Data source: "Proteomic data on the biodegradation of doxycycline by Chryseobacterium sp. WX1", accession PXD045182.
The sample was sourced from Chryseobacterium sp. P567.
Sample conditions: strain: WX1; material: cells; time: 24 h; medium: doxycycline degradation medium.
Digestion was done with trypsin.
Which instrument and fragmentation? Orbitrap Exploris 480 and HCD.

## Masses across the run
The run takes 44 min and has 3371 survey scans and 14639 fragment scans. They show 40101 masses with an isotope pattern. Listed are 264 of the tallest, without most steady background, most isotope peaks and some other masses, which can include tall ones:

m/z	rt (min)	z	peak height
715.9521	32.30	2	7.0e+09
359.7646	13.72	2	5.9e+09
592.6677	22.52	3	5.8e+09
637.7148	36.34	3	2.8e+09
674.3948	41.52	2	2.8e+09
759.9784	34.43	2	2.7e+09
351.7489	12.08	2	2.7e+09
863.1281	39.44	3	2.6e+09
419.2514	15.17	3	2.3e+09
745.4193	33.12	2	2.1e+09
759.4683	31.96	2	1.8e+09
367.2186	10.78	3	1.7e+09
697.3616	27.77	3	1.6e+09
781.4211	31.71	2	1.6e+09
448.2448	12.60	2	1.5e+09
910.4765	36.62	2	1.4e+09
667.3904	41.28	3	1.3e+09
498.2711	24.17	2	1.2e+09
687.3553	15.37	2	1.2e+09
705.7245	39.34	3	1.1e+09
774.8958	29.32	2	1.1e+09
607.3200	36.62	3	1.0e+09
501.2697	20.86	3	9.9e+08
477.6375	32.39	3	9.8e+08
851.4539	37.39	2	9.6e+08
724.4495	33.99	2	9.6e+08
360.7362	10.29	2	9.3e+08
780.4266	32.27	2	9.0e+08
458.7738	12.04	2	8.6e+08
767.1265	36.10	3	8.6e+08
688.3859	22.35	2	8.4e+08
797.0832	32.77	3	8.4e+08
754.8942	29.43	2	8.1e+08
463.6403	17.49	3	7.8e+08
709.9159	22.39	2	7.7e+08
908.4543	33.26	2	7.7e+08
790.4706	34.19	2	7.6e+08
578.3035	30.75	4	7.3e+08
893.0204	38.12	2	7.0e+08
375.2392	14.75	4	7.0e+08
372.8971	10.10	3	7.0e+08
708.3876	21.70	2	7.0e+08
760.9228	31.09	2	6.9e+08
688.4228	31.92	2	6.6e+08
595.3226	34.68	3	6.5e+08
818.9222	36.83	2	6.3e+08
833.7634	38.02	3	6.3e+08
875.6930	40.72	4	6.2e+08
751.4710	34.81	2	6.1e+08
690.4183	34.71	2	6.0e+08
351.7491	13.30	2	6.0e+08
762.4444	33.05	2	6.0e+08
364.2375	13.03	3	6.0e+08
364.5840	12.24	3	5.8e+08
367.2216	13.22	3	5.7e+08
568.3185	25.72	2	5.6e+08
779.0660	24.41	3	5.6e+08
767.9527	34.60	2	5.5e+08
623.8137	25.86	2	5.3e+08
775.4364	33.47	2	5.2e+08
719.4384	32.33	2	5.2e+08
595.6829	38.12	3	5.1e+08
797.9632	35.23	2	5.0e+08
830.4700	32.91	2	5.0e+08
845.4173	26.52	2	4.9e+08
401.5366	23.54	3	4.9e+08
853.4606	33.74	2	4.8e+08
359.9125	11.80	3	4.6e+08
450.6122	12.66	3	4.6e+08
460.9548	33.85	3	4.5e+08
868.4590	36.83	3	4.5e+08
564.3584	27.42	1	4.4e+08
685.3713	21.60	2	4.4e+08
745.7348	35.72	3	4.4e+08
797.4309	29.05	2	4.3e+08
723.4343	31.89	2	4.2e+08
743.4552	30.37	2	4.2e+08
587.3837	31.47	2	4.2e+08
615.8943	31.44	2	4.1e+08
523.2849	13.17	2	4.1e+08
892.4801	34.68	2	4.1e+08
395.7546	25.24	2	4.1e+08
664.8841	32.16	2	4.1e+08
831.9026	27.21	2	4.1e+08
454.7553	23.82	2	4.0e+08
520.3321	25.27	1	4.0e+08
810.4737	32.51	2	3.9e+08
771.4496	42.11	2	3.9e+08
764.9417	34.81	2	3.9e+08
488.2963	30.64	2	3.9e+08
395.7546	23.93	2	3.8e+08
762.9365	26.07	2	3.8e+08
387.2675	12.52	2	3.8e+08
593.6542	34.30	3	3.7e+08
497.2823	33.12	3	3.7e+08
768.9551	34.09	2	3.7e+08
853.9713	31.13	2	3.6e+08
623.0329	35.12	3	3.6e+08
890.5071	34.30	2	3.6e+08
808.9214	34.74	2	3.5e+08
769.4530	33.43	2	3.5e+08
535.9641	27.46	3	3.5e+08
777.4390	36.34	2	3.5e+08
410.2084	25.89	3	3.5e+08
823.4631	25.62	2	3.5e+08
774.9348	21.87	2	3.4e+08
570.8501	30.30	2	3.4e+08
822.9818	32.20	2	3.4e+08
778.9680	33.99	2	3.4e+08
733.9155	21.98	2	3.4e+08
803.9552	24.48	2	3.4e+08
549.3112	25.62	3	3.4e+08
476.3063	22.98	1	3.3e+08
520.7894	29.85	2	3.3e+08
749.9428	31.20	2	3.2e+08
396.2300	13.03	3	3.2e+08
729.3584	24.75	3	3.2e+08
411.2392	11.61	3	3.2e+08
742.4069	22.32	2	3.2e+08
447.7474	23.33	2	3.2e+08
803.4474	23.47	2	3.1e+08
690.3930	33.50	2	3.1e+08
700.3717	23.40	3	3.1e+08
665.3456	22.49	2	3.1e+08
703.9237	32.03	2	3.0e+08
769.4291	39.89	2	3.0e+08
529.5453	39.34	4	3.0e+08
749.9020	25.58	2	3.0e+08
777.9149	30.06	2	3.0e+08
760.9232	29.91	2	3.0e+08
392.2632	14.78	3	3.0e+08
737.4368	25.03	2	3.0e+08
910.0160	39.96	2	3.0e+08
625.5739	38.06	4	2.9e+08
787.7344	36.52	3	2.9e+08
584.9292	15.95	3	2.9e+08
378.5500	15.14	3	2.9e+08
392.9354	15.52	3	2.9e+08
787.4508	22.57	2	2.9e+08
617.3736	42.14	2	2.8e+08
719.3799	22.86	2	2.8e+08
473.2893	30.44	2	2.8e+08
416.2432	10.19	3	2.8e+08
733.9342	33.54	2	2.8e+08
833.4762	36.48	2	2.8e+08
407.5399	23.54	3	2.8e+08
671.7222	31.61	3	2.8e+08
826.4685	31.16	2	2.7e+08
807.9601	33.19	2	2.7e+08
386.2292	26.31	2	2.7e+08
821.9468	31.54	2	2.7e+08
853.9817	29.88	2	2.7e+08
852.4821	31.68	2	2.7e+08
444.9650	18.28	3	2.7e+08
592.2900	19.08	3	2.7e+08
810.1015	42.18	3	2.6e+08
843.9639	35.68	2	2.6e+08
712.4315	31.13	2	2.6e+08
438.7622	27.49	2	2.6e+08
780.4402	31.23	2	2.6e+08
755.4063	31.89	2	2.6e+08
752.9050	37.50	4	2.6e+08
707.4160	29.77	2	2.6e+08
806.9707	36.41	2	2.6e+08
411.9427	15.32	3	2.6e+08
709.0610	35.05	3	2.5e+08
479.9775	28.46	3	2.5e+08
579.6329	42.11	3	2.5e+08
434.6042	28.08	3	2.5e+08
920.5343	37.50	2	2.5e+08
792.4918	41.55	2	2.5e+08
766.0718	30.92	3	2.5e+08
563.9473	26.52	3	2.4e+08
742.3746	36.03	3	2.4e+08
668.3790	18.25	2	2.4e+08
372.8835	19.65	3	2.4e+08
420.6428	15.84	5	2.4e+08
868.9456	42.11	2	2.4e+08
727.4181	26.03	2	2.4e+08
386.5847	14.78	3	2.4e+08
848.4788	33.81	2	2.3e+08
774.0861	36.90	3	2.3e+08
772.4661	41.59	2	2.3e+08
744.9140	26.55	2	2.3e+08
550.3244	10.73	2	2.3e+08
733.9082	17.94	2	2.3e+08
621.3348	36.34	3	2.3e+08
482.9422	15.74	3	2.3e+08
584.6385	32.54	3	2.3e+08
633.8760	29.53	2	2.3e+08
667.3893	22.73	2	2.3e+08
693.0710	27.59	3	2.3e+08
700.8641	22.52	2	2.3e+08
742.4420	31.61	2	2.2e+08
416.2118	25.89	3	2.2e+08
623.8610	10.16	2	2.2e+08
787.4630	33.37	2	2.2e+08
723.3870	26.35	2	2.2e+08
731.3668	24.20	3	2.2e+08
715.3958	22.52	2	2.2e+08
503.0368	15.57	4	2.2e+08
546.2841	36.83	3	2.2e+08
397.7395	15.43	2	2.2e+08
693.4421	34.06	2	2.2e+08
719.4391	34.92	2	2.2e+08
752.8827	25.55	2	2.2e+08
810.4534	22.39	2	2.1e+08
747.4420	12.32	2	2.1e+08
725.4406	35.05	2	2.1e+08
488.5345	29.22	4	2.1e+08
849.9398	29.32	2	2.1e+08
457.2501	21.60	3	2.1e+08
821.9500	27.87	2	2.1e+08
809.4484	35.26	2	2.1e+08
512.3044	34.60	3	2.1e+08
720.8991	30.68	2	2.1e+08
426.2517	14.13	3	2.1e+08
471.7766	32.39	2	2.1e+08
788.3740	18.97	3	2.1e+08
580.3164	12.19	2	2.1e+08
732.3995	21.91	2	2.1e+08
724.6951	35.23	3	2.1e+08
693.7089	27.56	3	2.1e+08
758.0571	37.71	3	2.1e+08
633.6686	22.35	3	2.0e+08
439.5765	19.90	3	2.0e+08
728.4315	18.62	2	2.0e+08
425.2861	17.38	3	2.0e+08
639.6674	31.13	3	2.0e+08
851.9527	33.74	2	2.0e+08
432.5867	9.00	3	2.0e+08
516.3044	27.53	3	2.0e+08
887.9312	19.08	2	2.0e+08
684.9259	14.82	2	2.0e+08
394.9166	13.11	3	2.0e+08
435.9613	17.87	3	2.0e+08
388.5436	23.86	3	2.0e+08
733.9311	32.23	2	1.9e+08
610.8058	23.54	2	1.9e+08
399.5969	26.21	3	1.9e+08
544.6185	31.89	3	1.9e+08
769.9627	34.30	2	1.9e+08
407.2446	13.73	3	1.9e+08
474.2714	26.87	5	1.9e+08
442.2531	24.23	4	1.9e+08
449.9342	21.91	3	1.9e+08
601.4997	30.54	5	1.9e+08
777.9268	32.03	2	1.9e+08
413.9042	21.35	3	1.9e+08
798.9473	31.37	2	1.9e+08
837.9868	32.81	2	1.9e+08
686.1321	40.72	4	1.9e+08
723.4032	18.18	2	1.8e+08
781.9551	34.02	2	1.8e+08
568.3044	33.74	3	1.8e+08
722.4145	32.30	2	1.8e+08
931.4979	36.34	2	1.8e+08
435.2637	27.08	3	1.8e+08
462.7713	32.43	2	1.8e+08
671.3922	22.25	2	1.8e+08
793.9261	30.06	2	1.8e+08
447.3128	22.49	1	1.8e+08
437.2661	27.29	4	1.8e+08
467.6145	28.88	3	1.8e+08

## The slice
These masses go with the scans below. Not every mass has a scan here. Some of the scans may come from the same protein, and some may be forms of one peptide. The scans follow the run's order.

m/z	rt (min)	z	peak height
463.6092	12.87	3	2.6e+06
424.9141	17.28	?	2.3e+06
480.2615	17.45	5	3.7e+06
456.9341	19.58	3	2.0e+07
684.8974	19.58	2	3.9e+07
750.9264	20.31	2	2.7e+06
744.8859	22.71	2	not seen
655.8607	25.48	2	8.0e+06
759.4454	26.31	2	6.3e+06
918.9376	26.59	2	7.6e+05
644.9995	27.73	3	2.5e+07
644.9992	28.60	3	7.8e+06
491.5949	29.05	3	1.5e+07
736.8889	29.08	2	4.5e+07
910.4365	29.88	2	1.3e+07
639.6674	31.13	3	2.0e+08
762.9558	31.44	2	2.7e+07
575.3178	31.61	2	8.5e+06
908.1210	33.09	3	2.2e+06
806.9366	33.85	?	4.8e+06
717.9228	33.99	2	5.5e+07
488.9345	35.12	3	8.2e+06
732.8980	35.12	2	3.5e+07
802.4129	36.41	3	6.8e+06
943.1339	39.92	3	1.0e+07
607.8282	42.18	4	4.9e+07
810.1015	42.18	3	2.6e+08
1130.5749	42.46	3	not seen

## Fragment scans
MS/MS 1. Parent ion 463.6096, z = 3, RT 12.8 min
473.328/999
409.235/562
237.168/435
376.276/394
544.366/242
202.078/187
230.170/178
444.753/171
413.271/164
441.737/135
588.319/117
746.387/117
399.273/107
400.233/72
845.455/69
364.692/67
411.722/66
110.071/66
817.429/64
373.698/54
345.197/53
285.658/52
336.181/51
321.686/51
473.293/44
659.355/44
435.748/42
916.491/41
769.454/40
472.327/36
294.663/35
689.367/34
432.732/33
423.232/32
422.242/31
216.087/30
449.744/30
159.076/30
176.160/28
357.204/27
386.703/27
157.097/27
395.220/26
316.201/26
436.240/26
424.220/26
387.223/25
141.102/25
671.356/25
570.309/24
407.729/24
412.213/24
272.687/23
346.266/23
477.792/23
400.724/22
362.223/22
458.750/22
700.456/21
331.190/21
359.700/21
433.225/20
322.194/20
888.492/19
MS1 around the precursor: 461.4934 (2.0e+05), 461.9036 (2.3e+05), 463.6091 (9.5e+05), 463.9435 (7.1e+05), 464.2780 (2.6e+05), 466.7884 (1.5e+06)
Assigned peaks:
376.276: y1 +K[+229.1629]
473.328: y2 +P
237.168: y2++
544.366: y3 +A
272.687: y3++
700.456: y5 +GV
473.293: b2 +DK[+229.1629]
588.319: b3 +D
294.663: b3++
689.367: b4 +T
746.387: b5 +G
373.698: b5++
845.455: b6 +V
423.232: b6++
916.491: b7 +A
458.750: b7++
570.309: b3-H2O
285.658: b3-H2O++
671.356: b4-H2O
336.181: b4-H2O++
364.692: b5-H2O++
449.744: b7-H2O++
888.492: a7
157.097: int(GV)
159.076: int(TG)
230.170: intact tag
Peptide: DK[+229.1629]DTGVAPK[+229.1629], 99%
From: Large ribosomal subunit assembly factor BipA (typA, A0A411DHI4, Chryseobacterium indologenes)

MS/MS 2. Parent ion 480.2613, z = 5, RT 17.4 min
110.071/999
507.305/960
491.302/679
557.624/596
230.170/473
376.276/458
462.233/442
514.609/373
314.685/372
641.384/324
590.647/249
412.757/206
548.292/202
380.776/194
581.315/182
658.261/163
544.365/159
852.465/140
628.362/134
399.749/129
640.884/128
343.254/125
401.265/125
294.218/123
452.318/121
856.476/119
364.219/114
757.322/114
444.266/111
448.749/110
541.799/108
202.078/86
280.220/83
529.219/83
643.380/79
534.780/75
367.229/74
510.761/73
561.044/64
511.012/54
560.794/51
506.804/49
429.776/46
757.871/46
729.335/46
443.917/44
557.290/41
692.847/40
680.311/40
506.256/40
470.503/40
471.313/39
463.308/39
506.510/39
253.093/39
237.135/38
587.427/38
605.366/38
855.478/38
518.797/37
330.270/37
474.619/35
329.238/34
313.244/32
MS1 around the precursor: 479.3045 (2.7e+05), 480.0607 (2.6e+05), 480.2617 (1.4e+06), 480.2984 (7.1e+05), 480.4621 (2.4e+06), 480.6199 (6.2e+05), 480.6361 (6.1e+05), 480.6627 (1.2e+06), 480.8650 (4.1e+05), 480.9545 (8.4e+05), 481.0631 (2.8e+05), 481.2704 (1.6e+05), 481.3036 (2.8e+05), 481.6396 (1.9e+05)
Assigned peaks:
376.276: y1 +K[+229.1629]
491.302: y2 +D
628.362: y3 +H
314.685: y3++
364.219: y4++ +V
856.476: y5 +E
534.780: y7++ +PD
692.847: y9++ +C[+57.0215]R
462.233: y9+++
329.238: b1 +[+229.1629]-V
444.266: b2 +D
401.265: b3++ +K[+229.1629]
507.305: b5++ +PN[+0.9840]
443.917: b7+++ +C[+57.0215]R
514.609: b9+++ +PD
557.624: b10+++ +E
590.647: b11+++ +V
237.135: int(VH)
253.093: int(HD)
529.219: int(PN[+0.9840]C[+57.0215]R)
110.071: imm. H
230.170: intact tag
Peptide: [+229.1629]-VDK[+229.1629]PN[+0.9840]C[+57.0215]RPDEVHDK[+229.1629], 99%
From: Large ribosomal subunit assembly factor BipA (typA, A0A411DHI4, Chryseobacterium indologenes)

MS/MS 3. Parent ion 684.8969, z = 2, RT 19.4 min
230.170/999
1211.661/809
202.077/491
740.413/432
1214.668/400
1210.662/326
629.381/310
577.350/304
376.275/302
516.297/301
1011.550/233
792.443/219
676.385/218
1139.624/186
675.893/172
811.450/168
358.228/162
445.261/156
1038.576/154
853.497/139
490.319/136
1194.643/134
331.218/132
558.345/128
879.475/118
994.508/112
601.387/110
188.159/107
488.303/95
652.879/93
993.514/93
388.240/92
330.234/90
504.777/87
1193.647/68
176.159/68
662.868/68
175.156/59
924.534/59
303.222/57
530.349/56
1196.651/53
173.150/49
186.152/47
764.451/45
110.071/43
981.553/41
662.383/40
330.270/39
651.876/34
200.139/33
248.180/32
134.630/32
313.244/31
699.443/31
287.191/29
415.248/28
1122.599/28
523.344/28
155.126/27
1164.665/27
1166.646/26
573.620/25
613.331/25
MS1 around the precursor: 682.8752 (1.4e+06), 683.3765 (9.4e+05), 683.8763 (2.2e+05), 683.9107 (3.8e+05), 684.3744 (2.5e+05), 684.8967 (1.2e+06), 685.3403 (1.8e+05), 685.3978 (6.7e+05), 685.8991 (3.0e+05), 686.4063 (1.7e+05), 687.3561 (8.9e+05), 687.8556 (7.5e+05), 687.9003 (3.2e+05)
Assigned peaks:
376.275: y1 +K[+229.1629]
490.319: y2 +N
577.350: y3 +S
740.413: y4 +Y
811.450: y5 +A
924.534: y6 +I
358.228: b1 +[+229.1629]-Q
445.261: b2 +S
558.345: b3 +I
629.381: b4 +A
792.443: b5 +Y
879.475: b6 +S
993.514: b7 +N
330.234: a1
530.349: a3
601.387: a4
764.451: a5
675.893: parent-H2O++
676.385: parent-NH3++
230.170: intact tag
Peptide: [+229.1629]-QSIAYSNK[+229.1629], 99%
From: a variant or close relative of Transketolase family protein (EU348_15275, A0A411DQ10, Chryseobacterium indologenes)

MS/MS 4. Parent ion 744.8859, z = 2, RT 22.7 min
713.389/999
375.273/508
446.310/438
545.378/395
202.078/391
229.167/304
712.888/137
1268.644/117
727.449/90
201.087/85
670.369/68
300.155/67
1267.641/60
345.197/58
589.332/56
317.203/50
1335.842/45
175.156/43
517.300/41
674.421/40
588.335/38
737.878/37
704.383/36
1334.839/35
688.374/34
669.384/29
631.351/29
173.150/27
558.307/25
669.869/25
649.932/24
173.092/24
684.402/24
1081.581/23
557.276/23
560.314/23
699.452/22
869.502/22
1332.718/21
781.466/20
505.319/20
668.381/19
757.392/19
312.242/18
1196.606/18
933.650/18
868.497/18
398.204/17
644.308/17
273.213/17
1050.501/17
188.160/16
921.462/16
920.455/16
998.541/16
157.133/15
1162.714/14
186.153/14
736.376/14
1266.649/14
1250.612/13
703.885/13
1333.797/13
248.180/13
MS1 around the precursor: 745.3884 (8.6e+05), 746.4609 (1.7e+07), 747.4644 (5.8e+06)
Assigned peaks:
505.319: y2 +EK[+229.1629]
668.381: y3 +Y
781.466: y4 +L
868.497: y5 +S
345.197: b1 +[+229.1629]-D
557.276: b3-CH4SO
644.308: b4-CH4SO
757.392: b5-CH4SO
920.455: b6-CH4SO
317.203: a1
712.888: parent-CH4SO++
736.376: parent-NH3++
921.462: b6-CH4SO iso1
Peptide: [+229.1629]-DM[+15.9949]ESLYEK[+229.1629], 90%
From: Ribosomal RNA small subunit methyltransferase G (rsmG, A0A411DT92, Chryseobacterium indologenes)

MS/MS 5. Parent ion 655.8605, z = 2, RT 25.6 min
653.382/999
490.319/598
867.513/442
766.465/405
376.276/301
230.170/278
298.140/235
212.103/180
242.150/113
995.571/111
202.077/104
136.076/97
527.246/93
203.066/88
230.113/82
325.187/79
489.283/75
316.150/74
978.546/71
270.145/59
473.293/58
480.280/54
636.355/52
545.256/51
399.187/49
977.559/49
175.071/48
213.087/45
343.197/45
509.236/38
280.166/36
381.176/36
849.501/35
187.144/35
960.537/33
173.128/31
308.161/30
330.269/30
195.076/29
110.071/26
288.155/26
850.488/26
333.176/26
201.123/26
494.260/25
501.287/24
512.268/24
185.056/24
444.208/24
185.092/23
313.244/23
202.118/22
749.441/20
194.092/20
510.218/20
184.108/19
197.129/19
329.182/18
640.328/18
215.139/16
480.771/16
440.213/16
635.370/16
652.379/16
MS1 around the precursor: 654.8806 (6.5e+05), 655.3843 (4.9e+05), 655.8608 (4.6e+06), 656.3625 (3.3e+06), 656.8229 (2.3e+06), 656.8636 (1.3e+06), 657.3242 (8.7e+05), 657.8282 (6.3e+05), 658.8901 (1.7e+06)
Assigned peaks:
376.276: y1 +K[+229.1629]
490.319: y2 +N
653.382: y3 +Y
766.465: y4 +L
867.513: y5 +T
995.571: y6 +Q
203.066: b2 +DS
316.150: b3 +I
444.208: b4 +Q
545.256: b5 +T
473.293: y2-NH3
635.370: y3-H2O
636.355: y3-NH3
749.441: y4-NH3
849.501: y5-H2O
850.488: y5-NH3
977.559: y6-H2O
978.546: y6-NH3
489.283: y6-H2O++
185.056: b2-H2O
298.140: b3-H2O
527.246: b5-H2O
640.328: b6-H2O
175.071: a2
288.155: a3
173.128: int(SI-CO)
187.144: int(TL-CO)
197.129: int(TL-H2O)
201.123: int(SI)
202.118: int(QT-CO)
212.103: int(QT-H2O)
215.139: int(TL)
230.113: int(QT)
242.150: int(IQ)
325.187: int(IQT-H2O)
329.182: int(SIQ)
343.197: int(IQT)
136.076: imm. Y
230.170: intact tag
Peptide: DSIQTLYNK[+229.1629], 99%
From: GTPase Der (der, A0A411DK24, Chryseobacterium indologenes)

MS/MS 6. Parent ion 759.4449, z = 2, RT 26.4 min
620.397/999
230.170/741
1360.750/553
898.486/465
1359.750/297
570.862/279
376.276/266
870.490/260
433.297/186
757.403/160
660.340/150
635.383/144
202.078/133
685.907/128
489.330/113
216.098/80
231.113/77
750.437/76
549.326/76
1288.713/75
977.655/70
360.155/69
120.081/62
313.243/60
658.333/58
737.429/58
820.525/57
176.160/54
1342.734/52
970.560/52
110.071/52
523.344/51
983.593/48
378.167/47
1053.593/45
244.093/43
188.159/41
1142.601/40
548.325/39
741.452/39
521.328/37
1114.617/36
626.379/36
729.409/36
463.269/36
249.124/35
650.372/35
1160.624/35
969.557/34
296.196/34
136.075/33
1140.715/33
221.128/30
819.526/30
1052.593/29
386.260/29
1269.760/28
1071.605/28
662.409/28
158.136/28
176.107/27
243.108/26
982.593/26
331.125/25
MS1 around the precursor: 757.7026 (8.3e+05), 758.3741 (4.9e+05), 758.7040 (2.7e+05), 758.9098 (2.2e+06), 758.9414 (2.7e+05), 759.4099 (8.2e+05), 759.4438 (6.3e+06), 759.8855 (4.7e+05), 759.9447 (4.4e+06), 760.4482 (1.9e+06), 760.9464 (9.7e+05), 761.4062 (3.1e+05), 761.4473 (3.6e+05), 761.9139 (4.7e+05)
Assigned peaks:
376.276: y1 +K[+229.1629]
523.344: y2 +F
620.397: y3 +P
977.655: y4 +K[+229.1629]
489.330: y4++
1140.715: y5 +Y
570.862: y5++
1269.760: y6 +E
635.383: y6++
685.907: y7++ +T
249.124: b2 +FT
378.167: b3 +E
898.486: b5 +YK[+229.1629]
1142.601: b7 +PF
626.379: y6-H2O++
231.113: b2-H2O
360.155: b3-H2O
221.128: a2
870.490: a5
1114.617: a7
750.437: parent-H2O++
521.328: int(YK[+229.1629])
650.372: int(EYK[+229.1629])
120.081: imm. F
136.075: imm. Y
230.170: intact tag
Peptide: FTEYK[+229.1629]PFK[+229.1629], 99%
From: Large ribosomal subunit assembly factor BipA (typA, A0A411DHI4, Chryseobacterium indologenes)

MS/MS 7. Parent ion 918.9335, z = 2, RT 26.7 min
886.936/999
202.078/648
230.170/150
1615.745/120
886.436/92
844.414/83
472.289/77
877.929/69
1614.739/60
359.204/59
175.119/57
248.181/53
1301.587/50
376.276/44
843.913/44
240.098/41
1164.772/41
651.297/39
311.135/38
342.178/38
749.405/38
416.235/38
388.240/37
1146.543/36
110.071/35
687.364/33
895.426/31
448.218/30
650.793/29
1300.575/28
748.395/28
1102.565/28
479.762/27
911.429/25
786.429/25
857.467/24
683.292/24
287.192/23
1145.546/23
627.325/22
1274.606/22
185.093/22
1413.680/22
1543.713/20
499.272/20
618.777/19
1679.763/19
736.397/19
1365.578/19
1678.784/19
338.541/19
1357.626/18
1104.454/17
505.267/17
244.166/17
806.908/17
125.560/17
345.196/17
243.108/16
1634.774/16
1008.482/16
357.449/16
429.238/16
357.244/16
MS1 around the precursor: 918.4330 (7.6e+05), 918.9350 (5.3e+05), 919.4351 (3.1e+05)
Assigned peaks:
175.119: y1 +R
359.204: y3 +PS
472.289: y4 +I
748.395: y6 +FE
1008.482: y8 +ME
1145.546: y9 +H
287.192: b1 +[+229.1629]-G
416.235: b2 +E
342.178: y3-NH3
499.272: b3-CH4SO
895.426: b6-CH4SO
1300.575: b9-CH4SO
388.240: a2
886.436: parent-CH4SO++
110.071: imm. H
230.170: intact tag
749.405: y6 iso1
886.936: parent-CH4SO++ iso1
1146.543: y9 iso1
1301.587: b9-CH4SO iso1
Peptide: [+229.1629]-GEM[+15.9949]QHMEFEIPSR selected as M+1, 75% / [+229.1629]-GEM[+15.9949]Q[+0.9840]HMEFEIPSR, 10% / another sequence or form, 15%
From: Large ribosomal subunit assembly factor BipA (typA, A0A411DHI4, Chryseobacterium indologenes)

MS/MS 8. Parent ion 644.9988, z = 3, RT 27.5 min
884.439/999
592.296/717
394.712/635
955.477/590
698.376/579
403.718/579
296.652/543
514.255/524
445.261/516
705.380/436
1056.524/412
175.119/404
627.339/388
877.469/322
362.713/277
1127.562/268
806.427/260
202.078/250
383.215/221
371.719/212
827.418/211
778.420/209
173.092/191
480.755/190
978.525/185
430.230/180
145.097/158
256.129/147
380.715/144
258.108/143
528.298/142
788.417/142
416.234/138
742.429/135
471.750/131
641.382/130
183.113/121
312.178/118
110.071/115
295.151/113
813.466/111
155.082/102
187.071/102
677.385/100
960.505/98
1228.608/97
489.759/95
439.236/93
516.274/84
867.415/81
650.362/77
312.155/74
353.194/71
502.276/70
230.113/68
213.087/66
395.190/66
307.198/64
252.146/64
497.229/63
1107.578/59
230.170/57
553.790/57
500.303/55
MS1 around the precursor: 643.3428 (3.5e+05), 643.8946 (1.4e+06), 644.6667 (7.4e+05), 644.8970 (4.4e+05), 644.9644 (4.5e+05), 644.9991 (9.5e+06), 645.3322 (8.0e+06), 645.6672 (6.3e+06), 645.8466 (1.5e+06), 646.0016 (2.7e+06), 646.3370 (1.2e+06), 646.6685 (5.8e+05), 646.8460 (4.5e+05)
Assigned peaks:
175.119: y1 +R
312.178: y2 +H
383.215: y3 +A
514.255: y4 +M
627.339: y5 +I
698.376: y6 +A
827.418: y7 +E
884.439: y8 +G
955.477: y9 +A
1056.524: y10 +T
1127.562: y11 +A
1228.608: y12 +T
445.261: b2 +[+229.1629]-SQ
592.296: b3 +M[+15.9949]
705.380: b4 +L
806.427: b5 +T
877.469: b6 +A
295.151: y2-NH3
497.229: y4-NH3
867.415: y8-NH3
528.298: b3-CH4SO
641.382: b4-CH4SO
742.429: b5-CH4SO
788.417: b5-H2O
813.466: b6-CH4SO
960.505: b7-H2O
677.385: a4
145.097: int(TA-CO)
155.082: int(TA-H2O)
173.092: int(TA)
187.071: int(GE)
230.113: int(TAG)
258.108: int(AGE)
110.071: imm. H
230.170: intact tag
Peptide: [+229.1629]-SQM[+15.9949]LTATAGEAIMAHR, 99%
From: Large ribosomal subunit assembly factor BipA (typA, A0A411DHI4, Chryseobacterium indologenes)

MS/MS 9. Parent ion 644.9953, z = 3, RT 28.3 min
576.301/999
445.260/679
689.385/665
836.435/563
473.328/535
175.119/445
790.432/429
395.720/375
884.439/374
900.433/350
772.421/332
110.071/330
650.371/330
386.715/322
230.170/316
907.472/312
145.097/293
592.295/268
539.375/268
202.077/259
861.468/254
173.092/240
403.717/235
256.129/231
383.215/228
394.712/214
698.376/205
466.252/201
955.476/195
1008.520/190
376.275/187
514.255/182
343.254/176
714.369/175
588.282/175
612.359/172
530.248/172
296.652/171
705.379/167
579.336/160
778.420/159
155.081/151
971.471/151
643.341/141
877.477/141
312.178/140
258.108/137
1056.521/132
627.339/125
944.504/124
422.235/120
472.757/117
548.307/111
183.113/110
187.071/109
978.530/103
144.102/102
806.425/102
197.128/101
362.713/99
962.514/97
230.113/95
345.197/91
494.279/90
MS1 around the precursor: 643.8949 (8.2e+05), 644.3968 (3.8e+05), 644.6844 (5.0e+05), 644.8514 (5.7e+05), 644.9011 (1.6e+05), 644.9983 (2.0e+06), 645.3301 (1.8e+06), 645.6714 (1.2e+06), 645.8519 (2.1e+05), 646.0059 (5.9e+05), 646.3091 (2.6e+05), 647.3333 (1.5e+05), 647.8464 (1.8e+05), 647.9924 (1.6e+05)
Same precursor as scan 8. A modification may sit on another residue here, which would move the fragments between the two sites. Shared peaks include that scan's b2, y1, y2 and y3.
Assigned peaks:
175.119: y1 +R
312.178: y2 +H
383.215: y3 +A
530.248: y4 +M[+15.9949]
714.369: y6 +AI
900.433: y8 +GE
971.471: y9 +A
445.260: b2 +[+229.1629]-SQ
576.301: b3 +M
689.385: b4 +L
790.432: b5 +T
861.468: b6 +A
962.514: b7 +T
466.252: y4-CH4SO
579.336: y5-CH4SO
650.371: y6-CH4SO
836.435: y8-CH4SO
907.472: y9-CH4SO
1008.520: y10-CH4SO
772.421: b5-H2O
944.504: b7-H2O
548.307: a3
230.113: int(TAG)
258.108: int(AGE)
110.071: imm. H
230.170: intact tag
Peptide: [+229.1629]-SQMLTATAGEAIM[+15.9949]AHR, 90%
From: Large ribosomal subunit assembly factor BipA (typA, A0A411DHI4, Chryseobacterium indologenes)

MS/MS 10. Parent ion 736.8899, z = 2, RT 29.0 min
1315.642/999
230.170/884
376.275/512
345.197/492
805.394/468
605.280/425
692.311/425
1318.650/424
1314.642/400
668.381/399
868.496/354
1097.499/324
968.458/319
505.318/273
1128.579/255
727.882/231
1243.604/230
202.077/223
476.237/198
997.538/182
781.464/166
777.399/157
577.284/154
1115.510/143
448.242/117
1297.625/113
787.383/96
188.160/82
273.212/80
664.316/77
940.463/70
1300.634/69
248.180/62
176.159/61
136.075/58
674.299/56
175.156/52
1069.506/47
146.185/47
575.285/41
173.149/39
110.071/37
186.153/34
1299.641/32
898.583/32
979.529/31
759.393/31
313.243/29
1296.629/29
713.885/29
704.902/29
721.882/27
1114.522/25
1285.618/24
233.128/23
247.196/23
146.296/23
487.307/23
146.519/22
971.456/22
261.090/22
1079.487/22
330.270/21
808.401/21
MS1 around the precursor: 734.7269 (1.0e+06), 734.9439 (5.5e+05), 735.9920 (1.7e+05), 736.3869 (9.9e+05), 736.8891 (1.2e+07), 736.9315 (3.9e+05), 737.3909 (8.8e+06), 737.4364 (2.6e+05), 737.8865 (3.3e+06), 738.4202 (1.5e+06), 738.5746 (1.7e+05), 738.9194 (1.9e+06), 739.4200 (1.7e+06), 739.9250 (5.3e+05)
Compared with scan 4, this peptide measures about 15.99 Da lighter. Shared peaks include that scan's b1, y2, y3, y4 and y5.
Assigned peaks:
376.275: y1 +K[+229.1629]
505.318: y2 +E
668.381: y3 +Y
781.464: y4 +L
868.496: y5 +S
997.538: y6 +E
1128.579: y7 +M
345.197: b1 +[+229.1629]-D
476.237: b2 +M
605.280: b3 +E
692.311: b4 +S
805.394: b5 +L
968.458: b6 +Y
1097.499: b7 +E
487.307: y2-H2O
979.529: y6-H2O
674.299: b4-H2O
787.383: b5-H2O
1079.487: b7-H2O
448.242: a2
577.284: a3
664.316: a4
777.399: a5
940.463: a6
1069.506: a7
727.882: parent-H2O++
261.090: int(ME)
136.075: imm. Y
230.170: intact tag
Peptide: [+229.1629]-DMESLYEK[+229.1629], 99%
From: Ribosomal RNA small subunit methyltransferase G (rsmG, A0A411DT92, Chryseobacterium indologenes)

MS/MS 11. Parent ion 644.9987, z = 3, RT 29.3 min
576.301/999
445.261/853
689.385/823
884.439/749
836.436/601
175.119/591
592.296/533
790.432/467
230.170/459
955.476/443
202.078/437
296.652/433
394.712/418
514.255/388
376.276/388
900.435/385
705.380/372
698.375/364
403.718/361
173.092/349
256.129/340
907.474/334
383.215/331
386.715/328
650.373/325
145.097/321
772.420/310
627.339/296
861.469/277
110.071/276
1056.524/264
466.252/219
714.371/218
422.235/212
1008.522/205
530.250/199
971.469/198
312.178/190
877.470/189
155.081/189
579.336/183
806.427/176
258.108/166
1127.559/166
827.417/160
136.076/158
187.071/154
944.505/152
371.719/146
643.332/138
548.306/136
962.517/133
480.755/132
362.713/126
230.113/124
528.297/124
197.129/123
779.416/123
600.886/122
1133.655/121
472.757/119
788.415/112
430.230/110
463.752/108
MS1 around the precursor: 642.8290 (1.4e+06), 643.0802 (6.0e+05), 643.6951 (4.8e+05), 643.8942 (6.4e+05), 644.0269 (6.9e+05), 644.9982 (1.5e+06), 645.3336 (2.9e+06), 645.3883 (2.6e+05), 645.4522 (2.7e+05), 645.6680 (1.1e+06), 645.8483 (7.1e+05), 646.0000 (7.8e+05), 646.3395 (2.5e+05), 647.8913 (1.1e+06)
Same precursor as scan 8, but 2 min later. The peaks in common include that scan's y4, y5, y6, y7, y8, y9, y10 and y11.
Assigned peaks:
175.119: y1 +R
312.178: y2 +H
383.215: y3 +A
514.255: y4 +M
627.339: y5 +I
698.375: y6 +A
827.417: y7 +E
884.439: y8 +G
955.476: y9 +A
1056.524: y10 +T
1127.559: y11 +A
445.261: b2 +[+229.1629]-SQ
592.296: b3 +M[+15.9949]
705.380: b4 +L
806.427: b5 +T
877.470: b6 +A
528.297: b3-CH4SO
788.415: b5-H2O
230.113: int(TAG)
258.108: int(AGE)
110.071: imm. H
230.170: intact tag
Peptide: [+229.1629]-SQM[+15.9949]LTATAGEAIMAHR, 99%
From: Large ribosomal subunit assembly factor BipA (typA, A0A411DHI4, Chryseobacterium indologenes)

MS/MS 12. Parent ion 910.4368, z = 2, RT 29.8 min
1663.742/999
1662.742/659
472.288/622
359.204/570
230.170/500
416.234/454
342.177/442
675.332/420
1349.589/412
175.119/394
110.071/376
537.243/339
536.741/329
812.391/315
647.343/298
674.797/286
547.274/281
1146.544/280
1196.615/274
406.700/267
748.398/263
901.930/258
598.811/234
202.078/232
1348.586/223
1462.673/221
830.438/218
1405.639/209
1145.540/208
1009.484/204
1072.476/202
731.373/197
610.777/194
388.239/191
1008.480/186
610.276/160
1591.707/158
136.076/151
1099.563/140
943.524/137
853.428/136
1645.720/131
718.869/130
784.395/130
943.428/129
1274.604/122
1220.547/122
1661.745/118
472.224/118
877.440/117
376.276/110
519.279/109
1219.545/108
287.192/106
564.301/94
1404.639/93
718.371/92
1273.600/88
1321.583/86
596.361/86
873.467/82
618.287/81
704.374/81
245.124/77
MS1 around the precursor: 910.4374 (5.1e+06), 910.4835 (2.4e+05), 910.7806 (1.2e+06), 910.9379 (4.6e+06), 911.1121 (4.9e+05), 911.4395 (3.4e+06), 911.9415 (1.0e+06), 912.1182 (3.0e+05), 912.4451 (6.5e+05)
Assigned peaks:
175.119: y1 +R
359.204: y3 +PS
472.288: y4 +I
748.398: y6 +FE
877.440: y7 +E
1008.480: y8 +M
1145.540: y9 +H
1273.600: y10 +Q
1404.639: y11 +M
287.192: b1 +[+229.1629]-G
416.234: b2 +E
547.274: b3 +M
675.332: b4 +Q
812.391: b5 +H
943.428: b6 +M
472.224: b6++
1072.476: b7 +E
536.741: b7++
1219.545: b8 +F
610.276: b8++
1348.586: b9 +E
674.797: b9++
245.124: y2-NH3
342.177: y3-NH3
731.373: y6-NH3
388.239: a2
519.279: a3
784.395: a5
901.930: parent-NH3++
110.071: imm. H
230.170: intact tag
537.243: b7++ iso1
610.777: b8++ iso1
1009.484: y8 iso1
1146.544: y9 iso1
1220.547: b8 iso1
1274.604: y10 iso1
Peptide: [+229.1629]-GEMQHMEFEIPSR, 99%
From: Large ribosomal subunit assembly factor BipA (typA, A0A411DHI4, Chryseobacterium indologenes)

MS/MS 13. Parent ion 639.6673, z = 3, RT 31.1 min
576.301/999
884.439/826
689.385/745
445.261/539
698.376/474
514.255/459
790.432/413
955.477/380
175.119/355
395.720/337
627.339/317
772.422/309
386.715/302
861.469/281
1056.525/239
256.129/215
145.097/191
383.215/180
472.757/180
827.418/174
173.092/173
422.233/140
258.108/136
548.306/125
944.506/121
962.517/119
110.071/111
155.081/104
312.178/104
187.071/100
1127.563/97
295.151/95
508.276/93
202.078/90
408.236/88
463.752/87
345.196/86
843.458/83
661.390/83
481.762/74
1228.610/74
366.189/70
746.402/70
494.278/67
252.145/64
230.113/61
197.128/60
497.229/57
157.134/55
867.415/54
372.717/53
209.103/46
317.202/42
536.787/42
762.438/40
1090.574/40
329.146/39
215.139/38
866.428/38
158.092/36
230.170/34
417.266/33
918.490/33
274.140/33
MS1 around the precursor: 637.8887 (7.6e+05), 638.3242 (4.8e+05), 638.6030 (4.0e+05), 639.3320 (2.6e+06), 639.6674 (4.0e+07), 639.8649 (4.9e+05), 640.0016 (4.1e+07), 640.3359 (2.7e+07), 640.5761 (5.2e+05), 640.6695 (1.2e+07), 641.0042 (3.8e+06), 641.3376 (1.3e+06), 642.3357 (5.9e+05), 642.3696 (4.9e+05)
Relative to scan 9, the neutral mass is about 15.98 Da lighter. The peaks in common include that scan's b3, b4, b5, b6, b7, y1, y2 and y3. Moved by the same mass: that scan's y4 to 514.255, y6 to 698.376, y8 to 884.439, y9 to 955.477.
Assigned peaks:
175.119: y1 +R
312.178: y2 +H
383.215: y3 +A
514.255: y4 +M
627.339: y5 +I
698.376: y6 +A
827.418: y7 +E
884.439: y8 +G
955.477: y9 +A
1056.525: y10 +T
1127.563: y11 +A
1228.610: y12 +T
317.202: b1 +[+229.1629]-S
445.261: b2 +Q
576.301: b3 +M
689.385: b4 +L
790.432: b5 +T
861.469: b6 +A
962.517: b7 +T
1090.574: b9 +AG
158.092: y1-NH3
295.151: y2-NH3
366.189: y3-NH3
497.229: y4-NH3
866.428: y8-H2O
867.415: y8-NH3
772.422: b5-H2O
843.458: b6-H2O
944.506: b7-H2O
417.266: a2
548.306: a3
661.390: a4
762.438: a5
145.097: int(TA-CO)
155.081: int(TA-H2O)
173.092: int(TA)
187.071: int(GE)
197.128: int(LT-H2O)
209.103: int(AH)
215.139: int(LT)
230.113: int(TAG)
256.129: int(TAT-H2O)
258.108: int(AGE)
274.140: int(TAT)
329.146: int(AGEA)
110.071: imm. H
230.170: intact tag
Peptide: [+229.1629]-SQMLTATAGEAIMAHR, 99%
From: Large ribosomal subunit assembly factor BipA (typA, A0A411DHI4, Chryseobacterium indologenes)

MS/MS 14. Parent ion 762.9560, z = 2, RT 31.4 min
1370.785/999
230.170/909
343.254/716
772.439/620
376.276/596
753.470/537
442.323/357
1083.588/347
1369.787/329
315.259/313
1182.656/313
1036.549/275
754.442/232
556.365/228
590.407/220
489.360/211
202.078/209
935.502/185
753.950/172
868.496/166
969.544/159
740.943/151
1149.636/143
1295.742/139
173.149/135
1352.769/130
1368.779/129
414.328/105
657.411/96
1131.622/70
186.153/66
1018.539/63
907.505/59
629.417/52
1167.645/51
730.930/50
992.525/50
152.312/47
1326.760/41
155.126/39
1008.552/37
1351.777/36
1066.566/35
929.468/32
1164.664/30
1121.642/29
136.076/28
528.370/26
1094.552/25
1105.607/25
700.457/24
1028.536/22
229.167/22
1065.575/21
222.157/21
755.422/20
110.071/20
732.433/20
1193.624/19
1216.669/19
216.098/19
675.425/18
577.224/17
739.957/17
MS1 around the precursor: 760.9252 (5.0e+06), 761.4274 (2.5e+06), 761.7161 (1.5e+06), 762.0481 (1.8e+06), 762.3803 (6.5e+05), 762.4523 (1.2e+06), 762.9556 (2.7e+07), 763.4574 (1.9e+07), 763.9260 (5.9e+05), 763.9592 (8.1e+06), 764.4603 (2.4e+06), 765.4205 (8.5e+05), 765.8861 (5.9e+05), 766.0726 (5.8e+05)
Assigned peaks:
376.276: y1 +K[+229.1629]
489.360: y2 +I
590.407: y3 +T
753.470: y4 +Y
868.496: y5 +D
969.544: y6 +T
1083.588: y7 +N
1182.656: y8 +V
343.254: b1 +[+229.1629]-L
442.323: b2 +V
556.365: b3 +N
657.411: b4 +T
772.439: b5 +D
935.502: b6 +Y
1036.549: b7 +T
1149.636: b8 +I
1065.575: y7-H2O
1066.566: y7-NH3
1018.539: b7-H2O
1131.622: b8-H2O
315.259: a1
414.328: a2
528.370: a3
629.417: a4
907.505: a6
1008.552: a7
1121.642: a8
753.950: parent-H2O++
754.442: parent-NH3++
216.098: int(NT)
136.076: imm. Y
230.170: intact tag
Peptide: [+229.1629]-LVNTDYTIK[+229.1629], 99%
From: Transporter (EU348_12580, A0A411DNV3, Chryseobacterium indologenes)

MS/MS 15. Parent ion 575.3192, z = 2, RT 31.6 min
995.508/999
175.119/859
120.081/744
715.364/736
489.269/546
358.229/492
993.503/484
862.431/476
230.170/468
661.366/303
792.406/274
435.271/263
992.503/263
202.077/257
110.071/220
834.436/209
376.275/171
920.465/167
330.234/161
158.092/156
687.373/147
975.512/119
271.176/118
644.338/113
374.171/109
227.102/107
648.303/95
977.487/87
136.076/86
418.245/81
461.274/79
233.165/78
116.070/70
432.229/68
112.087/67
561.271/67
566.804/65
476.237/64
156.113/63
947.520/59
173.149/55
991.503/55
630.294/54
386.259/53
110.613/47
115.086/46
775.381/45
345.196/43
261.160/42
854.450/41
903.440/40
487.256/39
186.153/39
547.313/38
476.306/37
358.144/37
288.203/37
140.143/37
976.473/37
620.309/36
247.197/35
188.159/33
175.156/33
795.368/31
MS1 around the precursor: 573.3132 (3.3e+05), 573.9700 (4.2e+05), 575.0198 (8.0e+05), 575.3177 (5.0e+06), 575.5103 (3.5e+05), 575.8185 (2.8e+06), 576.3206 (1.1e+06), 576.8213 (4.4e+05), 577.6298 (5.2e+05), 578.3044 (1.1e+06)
Assigned peaks:
175.119: y1 +R
288.203: y2 +L
435.271: y3 +F
661.366: y5 +PE
792.406: y6 +M
358.229: b1 +[+229.1629]-Q
489.269: b2 +M
715.364: b4 +PE
862.431: b5 +F
975.512: b6 +L
158.092: y1-NH3
271.176: y2-NH3
418.245: y3-NH3
644.338: y5-NH3
775.381: y6-NH3
330.234: a1
461.274: a2
687.373: a4
834.436: a5
947.520: a6
566.804: parent-NH3++
227.102: int(PE)
233.165: int(FL-CO)
261.160: int(FL)
358.144: int(MPE)
374.171: int(PEF)
487.256: int(PEFL)
112.087: imm. R-NH3
120.081: imm. F
230.170: intact tag
Peptide: [+229.1629]-QMPEFLR, 98%
From: Ribosomal RNA small subunit methyltransferase G (rsmG, A0A411DT92, Chryseobacterium indologenes)

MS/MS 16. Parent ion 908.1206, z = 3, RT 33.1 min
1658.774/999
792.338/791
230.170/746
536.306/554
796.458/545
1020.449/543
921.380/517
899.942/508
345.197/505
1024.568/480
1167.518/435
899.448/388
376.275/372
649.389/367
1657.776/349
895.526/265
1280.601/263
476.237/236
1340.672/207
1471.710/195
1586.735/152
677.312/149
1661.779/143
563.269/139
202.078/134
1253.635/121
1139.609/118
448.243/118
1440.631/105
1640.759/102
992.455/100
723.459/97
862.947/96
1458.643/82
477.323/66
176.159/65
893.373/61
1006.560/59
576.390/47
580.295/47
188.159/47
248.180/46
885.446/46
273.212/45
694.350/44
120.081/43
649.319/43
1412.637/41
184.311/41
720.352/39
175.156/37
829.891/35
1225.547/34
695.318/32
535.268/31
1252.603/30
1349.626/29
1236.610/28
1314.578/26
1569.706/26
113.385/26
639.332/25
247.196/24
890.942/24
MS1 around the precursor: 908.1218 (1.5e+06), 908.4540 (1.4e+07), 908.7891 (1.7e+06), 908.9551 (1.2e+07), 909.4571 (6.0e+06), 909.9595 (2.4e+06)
Assigned peaks:
376.275: y1 +K[+229.1629]
477.323: y2 +T
576.390: y3 +V
723.459: y4 +F
1225.547: b10
992.455: b8-H2O
120.081: imm. F
230.170: intact tag
Peptide: [+229.1629]-VSYN[+0.9840]DGGSTNISTDDGSVFVTK[+229.1629], 60% / another sequence or form, 40%
From: Lipoprotein (EU348_17475, A0A411DR75, Chryseobacterium indologenes), if the peptide is right

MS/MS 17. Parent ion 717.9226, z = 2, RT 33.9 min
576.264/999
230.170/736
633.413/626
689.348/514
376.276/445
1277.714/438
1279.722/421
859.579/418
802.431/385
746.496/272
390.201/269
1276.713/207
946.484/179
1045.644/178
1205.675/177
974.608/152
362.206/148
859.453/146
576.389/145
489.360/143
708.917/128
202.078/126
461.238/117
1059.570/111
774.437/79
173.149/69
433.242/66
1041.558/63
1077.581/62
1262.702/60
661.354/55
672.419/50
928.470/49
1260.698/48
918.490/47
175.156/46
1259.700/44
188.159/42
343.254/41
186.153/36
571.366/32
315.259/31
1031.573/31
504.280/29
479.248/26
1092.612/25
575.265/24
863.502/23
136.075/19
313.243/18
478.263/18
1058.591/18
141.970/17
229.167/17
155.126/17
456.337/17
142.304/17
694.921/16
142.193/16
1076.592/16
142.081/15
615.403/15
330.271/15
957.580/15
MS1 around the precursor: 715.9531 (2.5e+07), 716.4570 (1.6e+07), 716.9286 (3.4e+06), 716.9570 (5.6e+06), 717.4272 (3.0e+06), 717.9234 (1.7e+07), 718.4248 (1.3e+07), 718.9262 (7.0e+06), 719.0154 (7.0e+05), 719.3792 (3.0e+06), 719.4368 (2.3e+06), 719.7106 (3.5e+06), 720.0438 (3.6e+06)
Assigned peaks:
376.276: y1 +K[+229.1629]
489.360: y2 +L
576.389: y3 +S
633.413: y4 +G
746.496: y5 +I
859.579: y6 +L
974.608: y7 +D
1045.644: y8 +A
390.201: b1 +[+229.1629]-C[+57.0215]
461.238: b2 +A
576.264: b3 +D
689.348: b4 +L
802.431: b5 +I
859.453: b6 +G
946.484: b7 +S
1059.570: b8 +L
615.403: y4-H2O
957.580: y7-NH3
928.470: b7-H2O
1041.558: b8-H2O
362.206: a1
433.242: a2
661.354: a4
774.437: a5
918.490: a7
1031.573: a8
708.917: parent-H2O++
230.170: intact tag
Peptide: [+229.1629]-C[+57.0215]ADLIGSLK[+229.1629], 99%
From: Transketolase family protein (EU348_15275, A0A411DQ10, Chryseobacterium indologenes)

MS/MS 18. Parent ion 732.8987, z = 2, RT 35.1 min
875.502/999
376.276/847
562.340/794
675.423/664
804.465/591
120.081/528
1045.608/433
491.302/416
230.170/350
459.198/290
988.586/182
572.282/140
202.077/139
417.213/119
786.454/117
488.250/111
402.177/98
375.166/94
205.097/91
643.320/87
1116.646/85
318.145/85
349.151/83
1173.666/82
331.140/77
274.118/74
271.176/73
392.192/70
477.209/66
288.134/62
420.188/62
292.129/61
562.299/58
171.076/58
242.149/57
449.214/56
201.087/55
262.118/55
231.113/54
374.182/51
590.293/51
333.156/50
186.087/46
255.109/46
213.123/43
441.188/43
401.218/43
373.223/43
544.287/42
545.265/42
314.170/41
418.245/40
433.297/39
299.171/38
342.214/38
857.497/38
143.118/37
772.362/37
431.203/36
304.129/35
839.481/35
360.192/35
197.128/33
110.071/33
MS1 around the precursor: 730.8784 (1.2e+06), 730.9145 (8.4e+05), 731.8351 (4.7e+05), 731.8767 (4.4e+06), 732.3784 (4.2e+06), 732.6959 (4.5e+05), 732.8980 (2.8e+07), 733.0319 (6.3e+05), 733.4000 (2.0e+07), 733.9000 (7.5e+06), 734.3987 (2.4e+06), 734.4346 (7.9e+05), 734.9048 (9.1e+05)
Assigned peaks:
376.276: y1 +K[+229.1629]
491.302: y2 +D
562.340: y3 +A
675.423: y4 +L
804.465: y5 +E
875.502: y6 +A
988.586: y7 +L
1045.608: y8 +G
1116.646: y9 +A
1173.666: y10 +G
292.129: b3 +SGF
349.151: b4 +G
420.188: b5 +A
477.209: b6 +G
590.293: b7 +L
786.454: y5-H2O
857.497: y6-H2O
274.118: b3-H2O
331.140: b4-H2O
402.177: b5-H2O
459.198: b6-H2O
572.282: b7-H2O
643.320: b8-H2O
772.362: b9-H2O
392.192: a5
449.214: a6
562.299: a7
186.087: int(GAG)
201.087: int(AE)
205.097: int(GF)
242.149: int(AGL)
262.118: int(GFG)
299.171: int(GAGL)
314.170: int(LAE)
333.156: int(GFGA)
120.081: imm. F
230.170: intact tag
Peptide: SGFGAGLAELADK[+229.1629], 99%
From: Transketolase family protein (EU348_15275, A0A411DQ10, Chryseobacterium indologenes)

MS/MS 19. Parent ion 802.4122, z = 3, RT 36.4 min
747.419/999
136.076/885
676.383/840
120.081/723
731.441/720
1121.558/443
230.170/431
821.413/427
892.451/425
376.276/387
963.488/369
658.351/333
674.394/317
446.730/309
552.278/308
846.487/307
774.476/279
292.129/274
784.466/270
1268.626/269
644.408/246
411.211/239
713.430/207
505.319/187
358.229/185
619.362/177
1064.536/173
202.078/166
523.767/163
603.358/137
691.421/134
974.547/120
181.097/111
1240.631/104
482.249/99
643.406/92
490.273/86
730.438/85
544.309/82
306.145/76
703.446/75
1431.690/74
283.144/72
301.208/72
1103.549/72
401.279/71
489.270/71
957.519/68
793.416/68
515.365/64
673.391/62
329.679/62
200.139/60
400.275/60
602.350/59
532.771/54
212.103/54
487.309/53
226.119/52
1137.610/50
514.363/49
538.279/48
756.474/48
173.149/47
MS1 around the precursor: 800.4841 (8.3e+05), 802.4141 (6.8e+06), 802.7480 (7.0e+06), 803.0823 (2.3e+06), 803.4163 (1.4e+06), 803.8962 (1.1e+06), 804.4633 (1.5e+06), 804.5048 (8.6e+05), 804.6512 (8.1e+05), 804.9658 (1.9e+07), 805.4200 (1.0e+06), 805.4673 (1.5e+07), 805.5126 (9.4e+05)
Assigned peaks:
376.276: y1 +K[+229.1629]
505.319: y2 +E
619.362: y3 +N
676.383: y4 +G
747.419: y5 +A
846.487: y6 +V
974.547: y7 +Q
1137.610: y8 +Y
358.229: b1 +[+229.1629]-Q
544.309: b2 +W
658.351: b3 +N
821.413: b4 +Y
892.451: b5 +A
963.488: b6 +A
1064.536: b7 +T
1121.558: b8 +G
1268.626: b9 +F
1431.690: b10 +Y
487.309: y2-H2O
957.519: y7-NH3
1103.549: b8-H2O
793.416: a4
1240.631: a9
292.129: int(YQ)
306.145: int(YAA)
120.081: imm. F
136.076: imm. Y
230.170: intact tag
Peptide: [+229.1629]-QWNYAATGFYQVAGNEK[+229.1629], 99%
From: Transporter (EU348_12580, A0A411DNV3, Chryseobacterium indologenes)

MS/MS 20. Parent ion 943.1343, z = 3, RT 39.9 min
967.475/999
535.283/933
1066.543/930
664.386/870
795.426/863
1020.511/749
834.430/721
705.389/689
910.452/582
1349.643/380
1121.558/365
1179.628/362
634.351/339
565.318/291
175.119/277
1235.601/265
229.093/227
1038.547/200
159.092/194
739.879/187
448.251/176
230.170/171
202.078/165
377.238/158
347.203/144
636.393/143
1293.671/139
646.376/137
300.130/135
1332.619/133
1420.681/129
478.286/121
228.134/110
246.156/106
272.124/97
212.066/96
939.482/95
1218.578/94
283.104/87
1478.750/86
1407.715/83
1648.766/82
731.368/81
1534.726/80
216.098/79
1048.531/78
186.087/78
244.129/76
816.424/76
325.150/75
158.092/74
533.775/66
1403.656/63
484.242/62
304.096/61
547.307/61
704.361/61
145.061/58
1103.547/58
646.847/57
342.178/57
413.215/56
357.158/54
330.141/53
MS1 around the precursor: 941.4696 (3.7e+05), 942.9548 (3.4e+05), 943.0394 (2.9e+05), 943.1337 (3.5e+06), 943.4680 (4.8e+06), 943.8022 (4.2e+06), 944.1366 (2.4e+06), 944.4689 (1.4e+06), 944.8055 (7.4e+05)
Assigned peaks:
175.119: y1 +R
246.156: y2 +A
910.452: y8
967.475: y9 +G
484.242: y9++
1293.671: y13
1407.715: y14 +N
704.361: y14++
1478.750: y15 +A
739.879: y15++
377.238: b1 +[+229.1629]-F
1349.643: b10
1420.681: b11 +A
1534.726: b12 +N
158.092: y1-NH3
731.368: y15-NH3++
1332.619: b10-NH3
1403.656: b11-NH3
230.170: intact tag
Peptide: [+229.1629]-FGLPC[+57.0215]TITN[+0.9840]DANAAAIGEM[+15.9949]LFGAAR, 30% / another sequence or form, 70%
From: Glucokinase (CRDW_26500, A0A1N7ME13, Chryseobacterium gambrini), if the peptide is right

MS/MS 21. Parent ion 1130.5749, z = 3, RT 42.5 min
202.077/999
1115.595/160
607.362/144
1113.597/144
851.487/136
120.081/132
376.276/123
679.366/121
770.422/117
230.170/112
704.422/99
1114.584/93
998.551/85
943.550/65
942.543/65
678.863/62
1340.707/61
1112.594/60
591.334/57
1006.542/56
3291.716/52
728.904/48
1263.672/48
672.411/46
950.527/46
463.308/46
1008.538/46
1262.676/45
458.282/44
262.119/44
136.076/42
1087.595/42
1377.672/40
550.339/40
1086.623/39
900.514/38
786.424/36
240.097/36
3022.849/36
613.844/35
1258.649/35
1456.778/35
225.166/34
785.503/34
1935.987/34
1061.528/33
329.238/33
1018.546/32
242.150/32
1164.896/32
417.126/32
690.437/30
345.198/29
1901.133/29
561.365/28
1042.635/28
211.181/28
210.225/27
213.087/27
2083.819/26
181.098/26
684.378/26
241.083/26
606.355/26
Assigned peaks:
376.276: y1 +K[+229.1629]
463.308: y2 +S
550.339: y3 +S
607.362: y4 +G
770.422: y5 +Y
1018.546: y7 +TF
1115.595: y8 +P
1262.676: y9 +F
1377.672: y10 +D
329.238: b1 +[+229.1629]-V
591.334: b3 +FD
704.422: b4 +L
851.487: b5 +F
998.551: b6 +F
1112.594: b7 +N
1340.707: b9 +LD
120.081: imm. F
136.076: imm. Y
230.170: intact tag
1113.597: b7 iso1
1263.672: y9 iso1
Peptide: [+229.1629]-VFDLFFNLDATEEQLDFPTFYGSSK[+229.1629] selected as M+1, 99%
From: Large ribosomal subunit assembly factor BipA (typA, A0A411DHI4, Chryseobacterium indologenes)

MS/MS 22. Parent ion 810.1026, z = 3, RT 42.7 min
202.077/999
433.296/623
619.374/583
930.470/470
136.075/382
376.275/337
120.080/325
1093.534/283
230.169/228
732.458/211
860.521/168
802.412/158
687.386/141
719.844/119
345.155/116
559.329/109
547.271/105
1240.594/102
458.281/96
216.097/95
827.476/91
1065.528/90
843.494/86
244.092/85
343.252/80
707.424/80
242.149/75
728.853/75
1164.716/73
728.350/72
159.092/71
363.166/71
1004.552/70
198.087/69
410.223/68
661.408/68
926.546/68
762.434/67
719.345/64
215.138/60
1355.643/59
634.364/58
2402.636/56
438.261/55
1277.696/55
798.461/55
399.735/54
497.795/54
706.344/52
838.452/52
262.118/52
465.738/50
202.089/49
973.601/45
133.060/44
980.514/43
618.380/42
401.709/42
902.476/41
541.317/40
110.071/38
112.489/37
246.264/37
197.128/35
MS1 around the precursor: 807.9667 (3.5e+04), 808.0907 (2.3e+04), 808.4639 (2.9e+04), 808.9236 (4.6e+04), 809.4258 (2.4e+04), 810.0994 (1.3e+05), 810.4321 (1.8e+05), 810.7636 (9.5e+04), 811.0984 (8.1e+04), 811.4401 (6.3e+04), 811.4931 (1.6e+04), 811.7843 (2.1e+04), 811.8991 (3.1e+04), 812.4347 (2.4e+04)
Assigned peaks:
376.275: y1 +K[+229.1629]
433.296: y2 +G
619.374: y3 +W
732.458: y4 +L
860.521: y5 +Q
973.601: y6 +L
458.281: b2 +[+229.1629]-DL
559.329: b3 +T
687.386: b4 +Q
802.412: b5 +D
930.470: b6 +Q
1093.534: b7 +Y
1240.594: b8 +F
843.494: y5-NH3
541.317: b3-H2O
902.476: a6
197.128: int(LT-H2O)
198.087: int(NT-H2O)
215.138: int(LT)
216.097: int(NT)
242.149: int(LQ)
244.092: int(QD)
262.118: int(FN)
345.155: int(FNT-H2O)
363.166: int(FNT)
120.080: imm. F
136.075: imm. Y
159.092: imm. W
230.169: intact tag
Peptide: [+229.1629]-DLTQDQYFNTLQLWGK[+229.1629], 99%
From: Transporter (EU348_12580, A0A411DNV3, Chryseobacterium indologenes)

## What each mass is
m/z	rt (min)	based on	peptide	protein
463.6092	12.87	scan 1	DK[+229.1629]DTGVAPK[+229.1629]	typA
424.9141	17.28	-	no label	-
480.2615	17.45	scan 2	[+229.1629]-VDK[+229.1629]PN[+0.9840]C[+57.0215]RPDEVHDK[+229.1629]	typA
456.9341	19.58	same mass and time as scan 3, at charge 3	[+229.1629]-QSIAYSNK[+229.1629]	a variant or close relative of Transketolase family protein (A0A411DQ10)
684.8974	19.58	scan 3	[+229.1629]-QSIAYSNK[+229.1629]	a variant or close relative of Transketolase family protein (A0A411DQ10)
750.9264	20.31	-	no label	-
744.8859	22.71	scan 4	[+229.1629]-DM[+15.9949]ESLYEK[+229.1629]	rsmG
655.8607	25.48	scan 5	DSIQTLYNK[+229.1629]	der
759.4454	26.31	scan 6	FTEYK[+229.1629]PFK[+229.1629]	typA
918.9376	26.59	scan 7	[+229.1629]-GEM[+15.9949]QHMEFEIPSR selected as M+1 (uncertain)	typA
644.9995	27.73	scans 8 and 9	[+229.1629]-SQM[+15.9949]LTATAGEAIMAHR	typA
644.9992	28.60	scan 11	[+229.1629]-SQM[+15.9949]LTATAGEAIMAHR	typA
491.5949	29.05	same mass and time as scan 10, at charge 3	[+229.1629]-DMESLYEK[+229.1629]	rsmG
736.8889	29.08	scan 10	[+229.1629]-DMESLYEK[+229.1629]	rsmG
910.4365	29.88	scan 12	[+229.1629]-GEMQHMEFEIPSR	typA
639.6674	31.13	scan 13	[+229.1629]-SQMLTATAGEAIMAHR	typA
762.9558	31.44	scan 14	[+229.1629]-LVNTDYTIK[+229.1629]	Transporter (A0A411DNV3)
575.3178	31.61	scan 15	[+229.1629]-QMPEFLR	rsmG
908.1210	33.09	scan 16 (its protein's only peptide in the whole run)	[+229.1629]-VSYN[+0.9840]DGGSTNISTDDGSVFVTK[+229.1629] (uncertain)	Lipoprotein (A0A411DR75), if the peptide is right (rests on one peptide)
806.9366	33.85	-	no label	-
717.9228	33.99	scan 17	[+229.1629]-C[+57.0215]ADLIGSLK[+229.1629]	Transketolase family protein (A0A411DQ10)
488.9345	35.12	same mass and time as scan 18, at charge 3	SGFGAGLAELADK[+229.1629]	Transketolase family protein (A0A411DQ10)
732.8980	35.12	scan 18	SGFGAGLAELADK[+229.1629]	Transketolase family protein (A0A411DQ10)
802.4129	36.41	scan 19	[+229.1629]-QWNYAATGFYQVAGNEK[+229.1629]	Transporter (A0A411DNV3)
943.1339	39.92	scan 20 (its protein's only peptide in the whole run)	[+229.1629]-FGLPC[+57.0215]TITN[+0.9840]DANAAAIGEM[+15.9949]LFGAAR (only a guess)	Glucokinase (A0A1N7ME13), if the peptide is right (rests on one peptide)
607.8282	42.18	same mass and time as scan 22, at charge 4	[+229.1629]-DLTQDQYFNTLQLWGK[+229.1629]	Transporter (A0A411DNV3)
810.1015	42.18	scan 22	[+229.1629]-DLTQDQYFNTLQLWGK[+229.1629]	Transporter (A0A411DNV3)
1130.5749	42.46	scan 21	[+229.1629]-VFDLFFNLDATEEQLDFPTFYGSSK[+229.1629] selected as M+1	typA

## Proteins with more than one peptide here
- Scans 1, 2, 6, 7, 8, 9, 11, 12, 13 and 21: 6 peptides of Large ribosomal subunit assembly factor BipA (typA, A0A411DHI4, Chryseobacterium indologenes). These scans cover residues 129-167, 430-442, 449-472 and 547-555 of its 601 residues.
- Scans 3, 17 and 18: 3 peptides of Transketolase family protein (EU348_15275, A0A411DQ10, Chryseobacterium indologenes) or of its close relatives.
- Scans 4, 10 and 15: 2 peptides of Ribosomal RNA small subunit methyltransferase G (rsmG, A0A411DT92, Chryseobacterium indologenes). These scans cover residues 42-49 and 141-147 of its 211 residues.
- Scans 14, 19 and 22: 3 peptides of Transporter (EU348_12580, A0A411DNV3, Chryseobacterium indologenes). These scans cover residues 83-98, 201-209 and 221-237 of its 315 residues.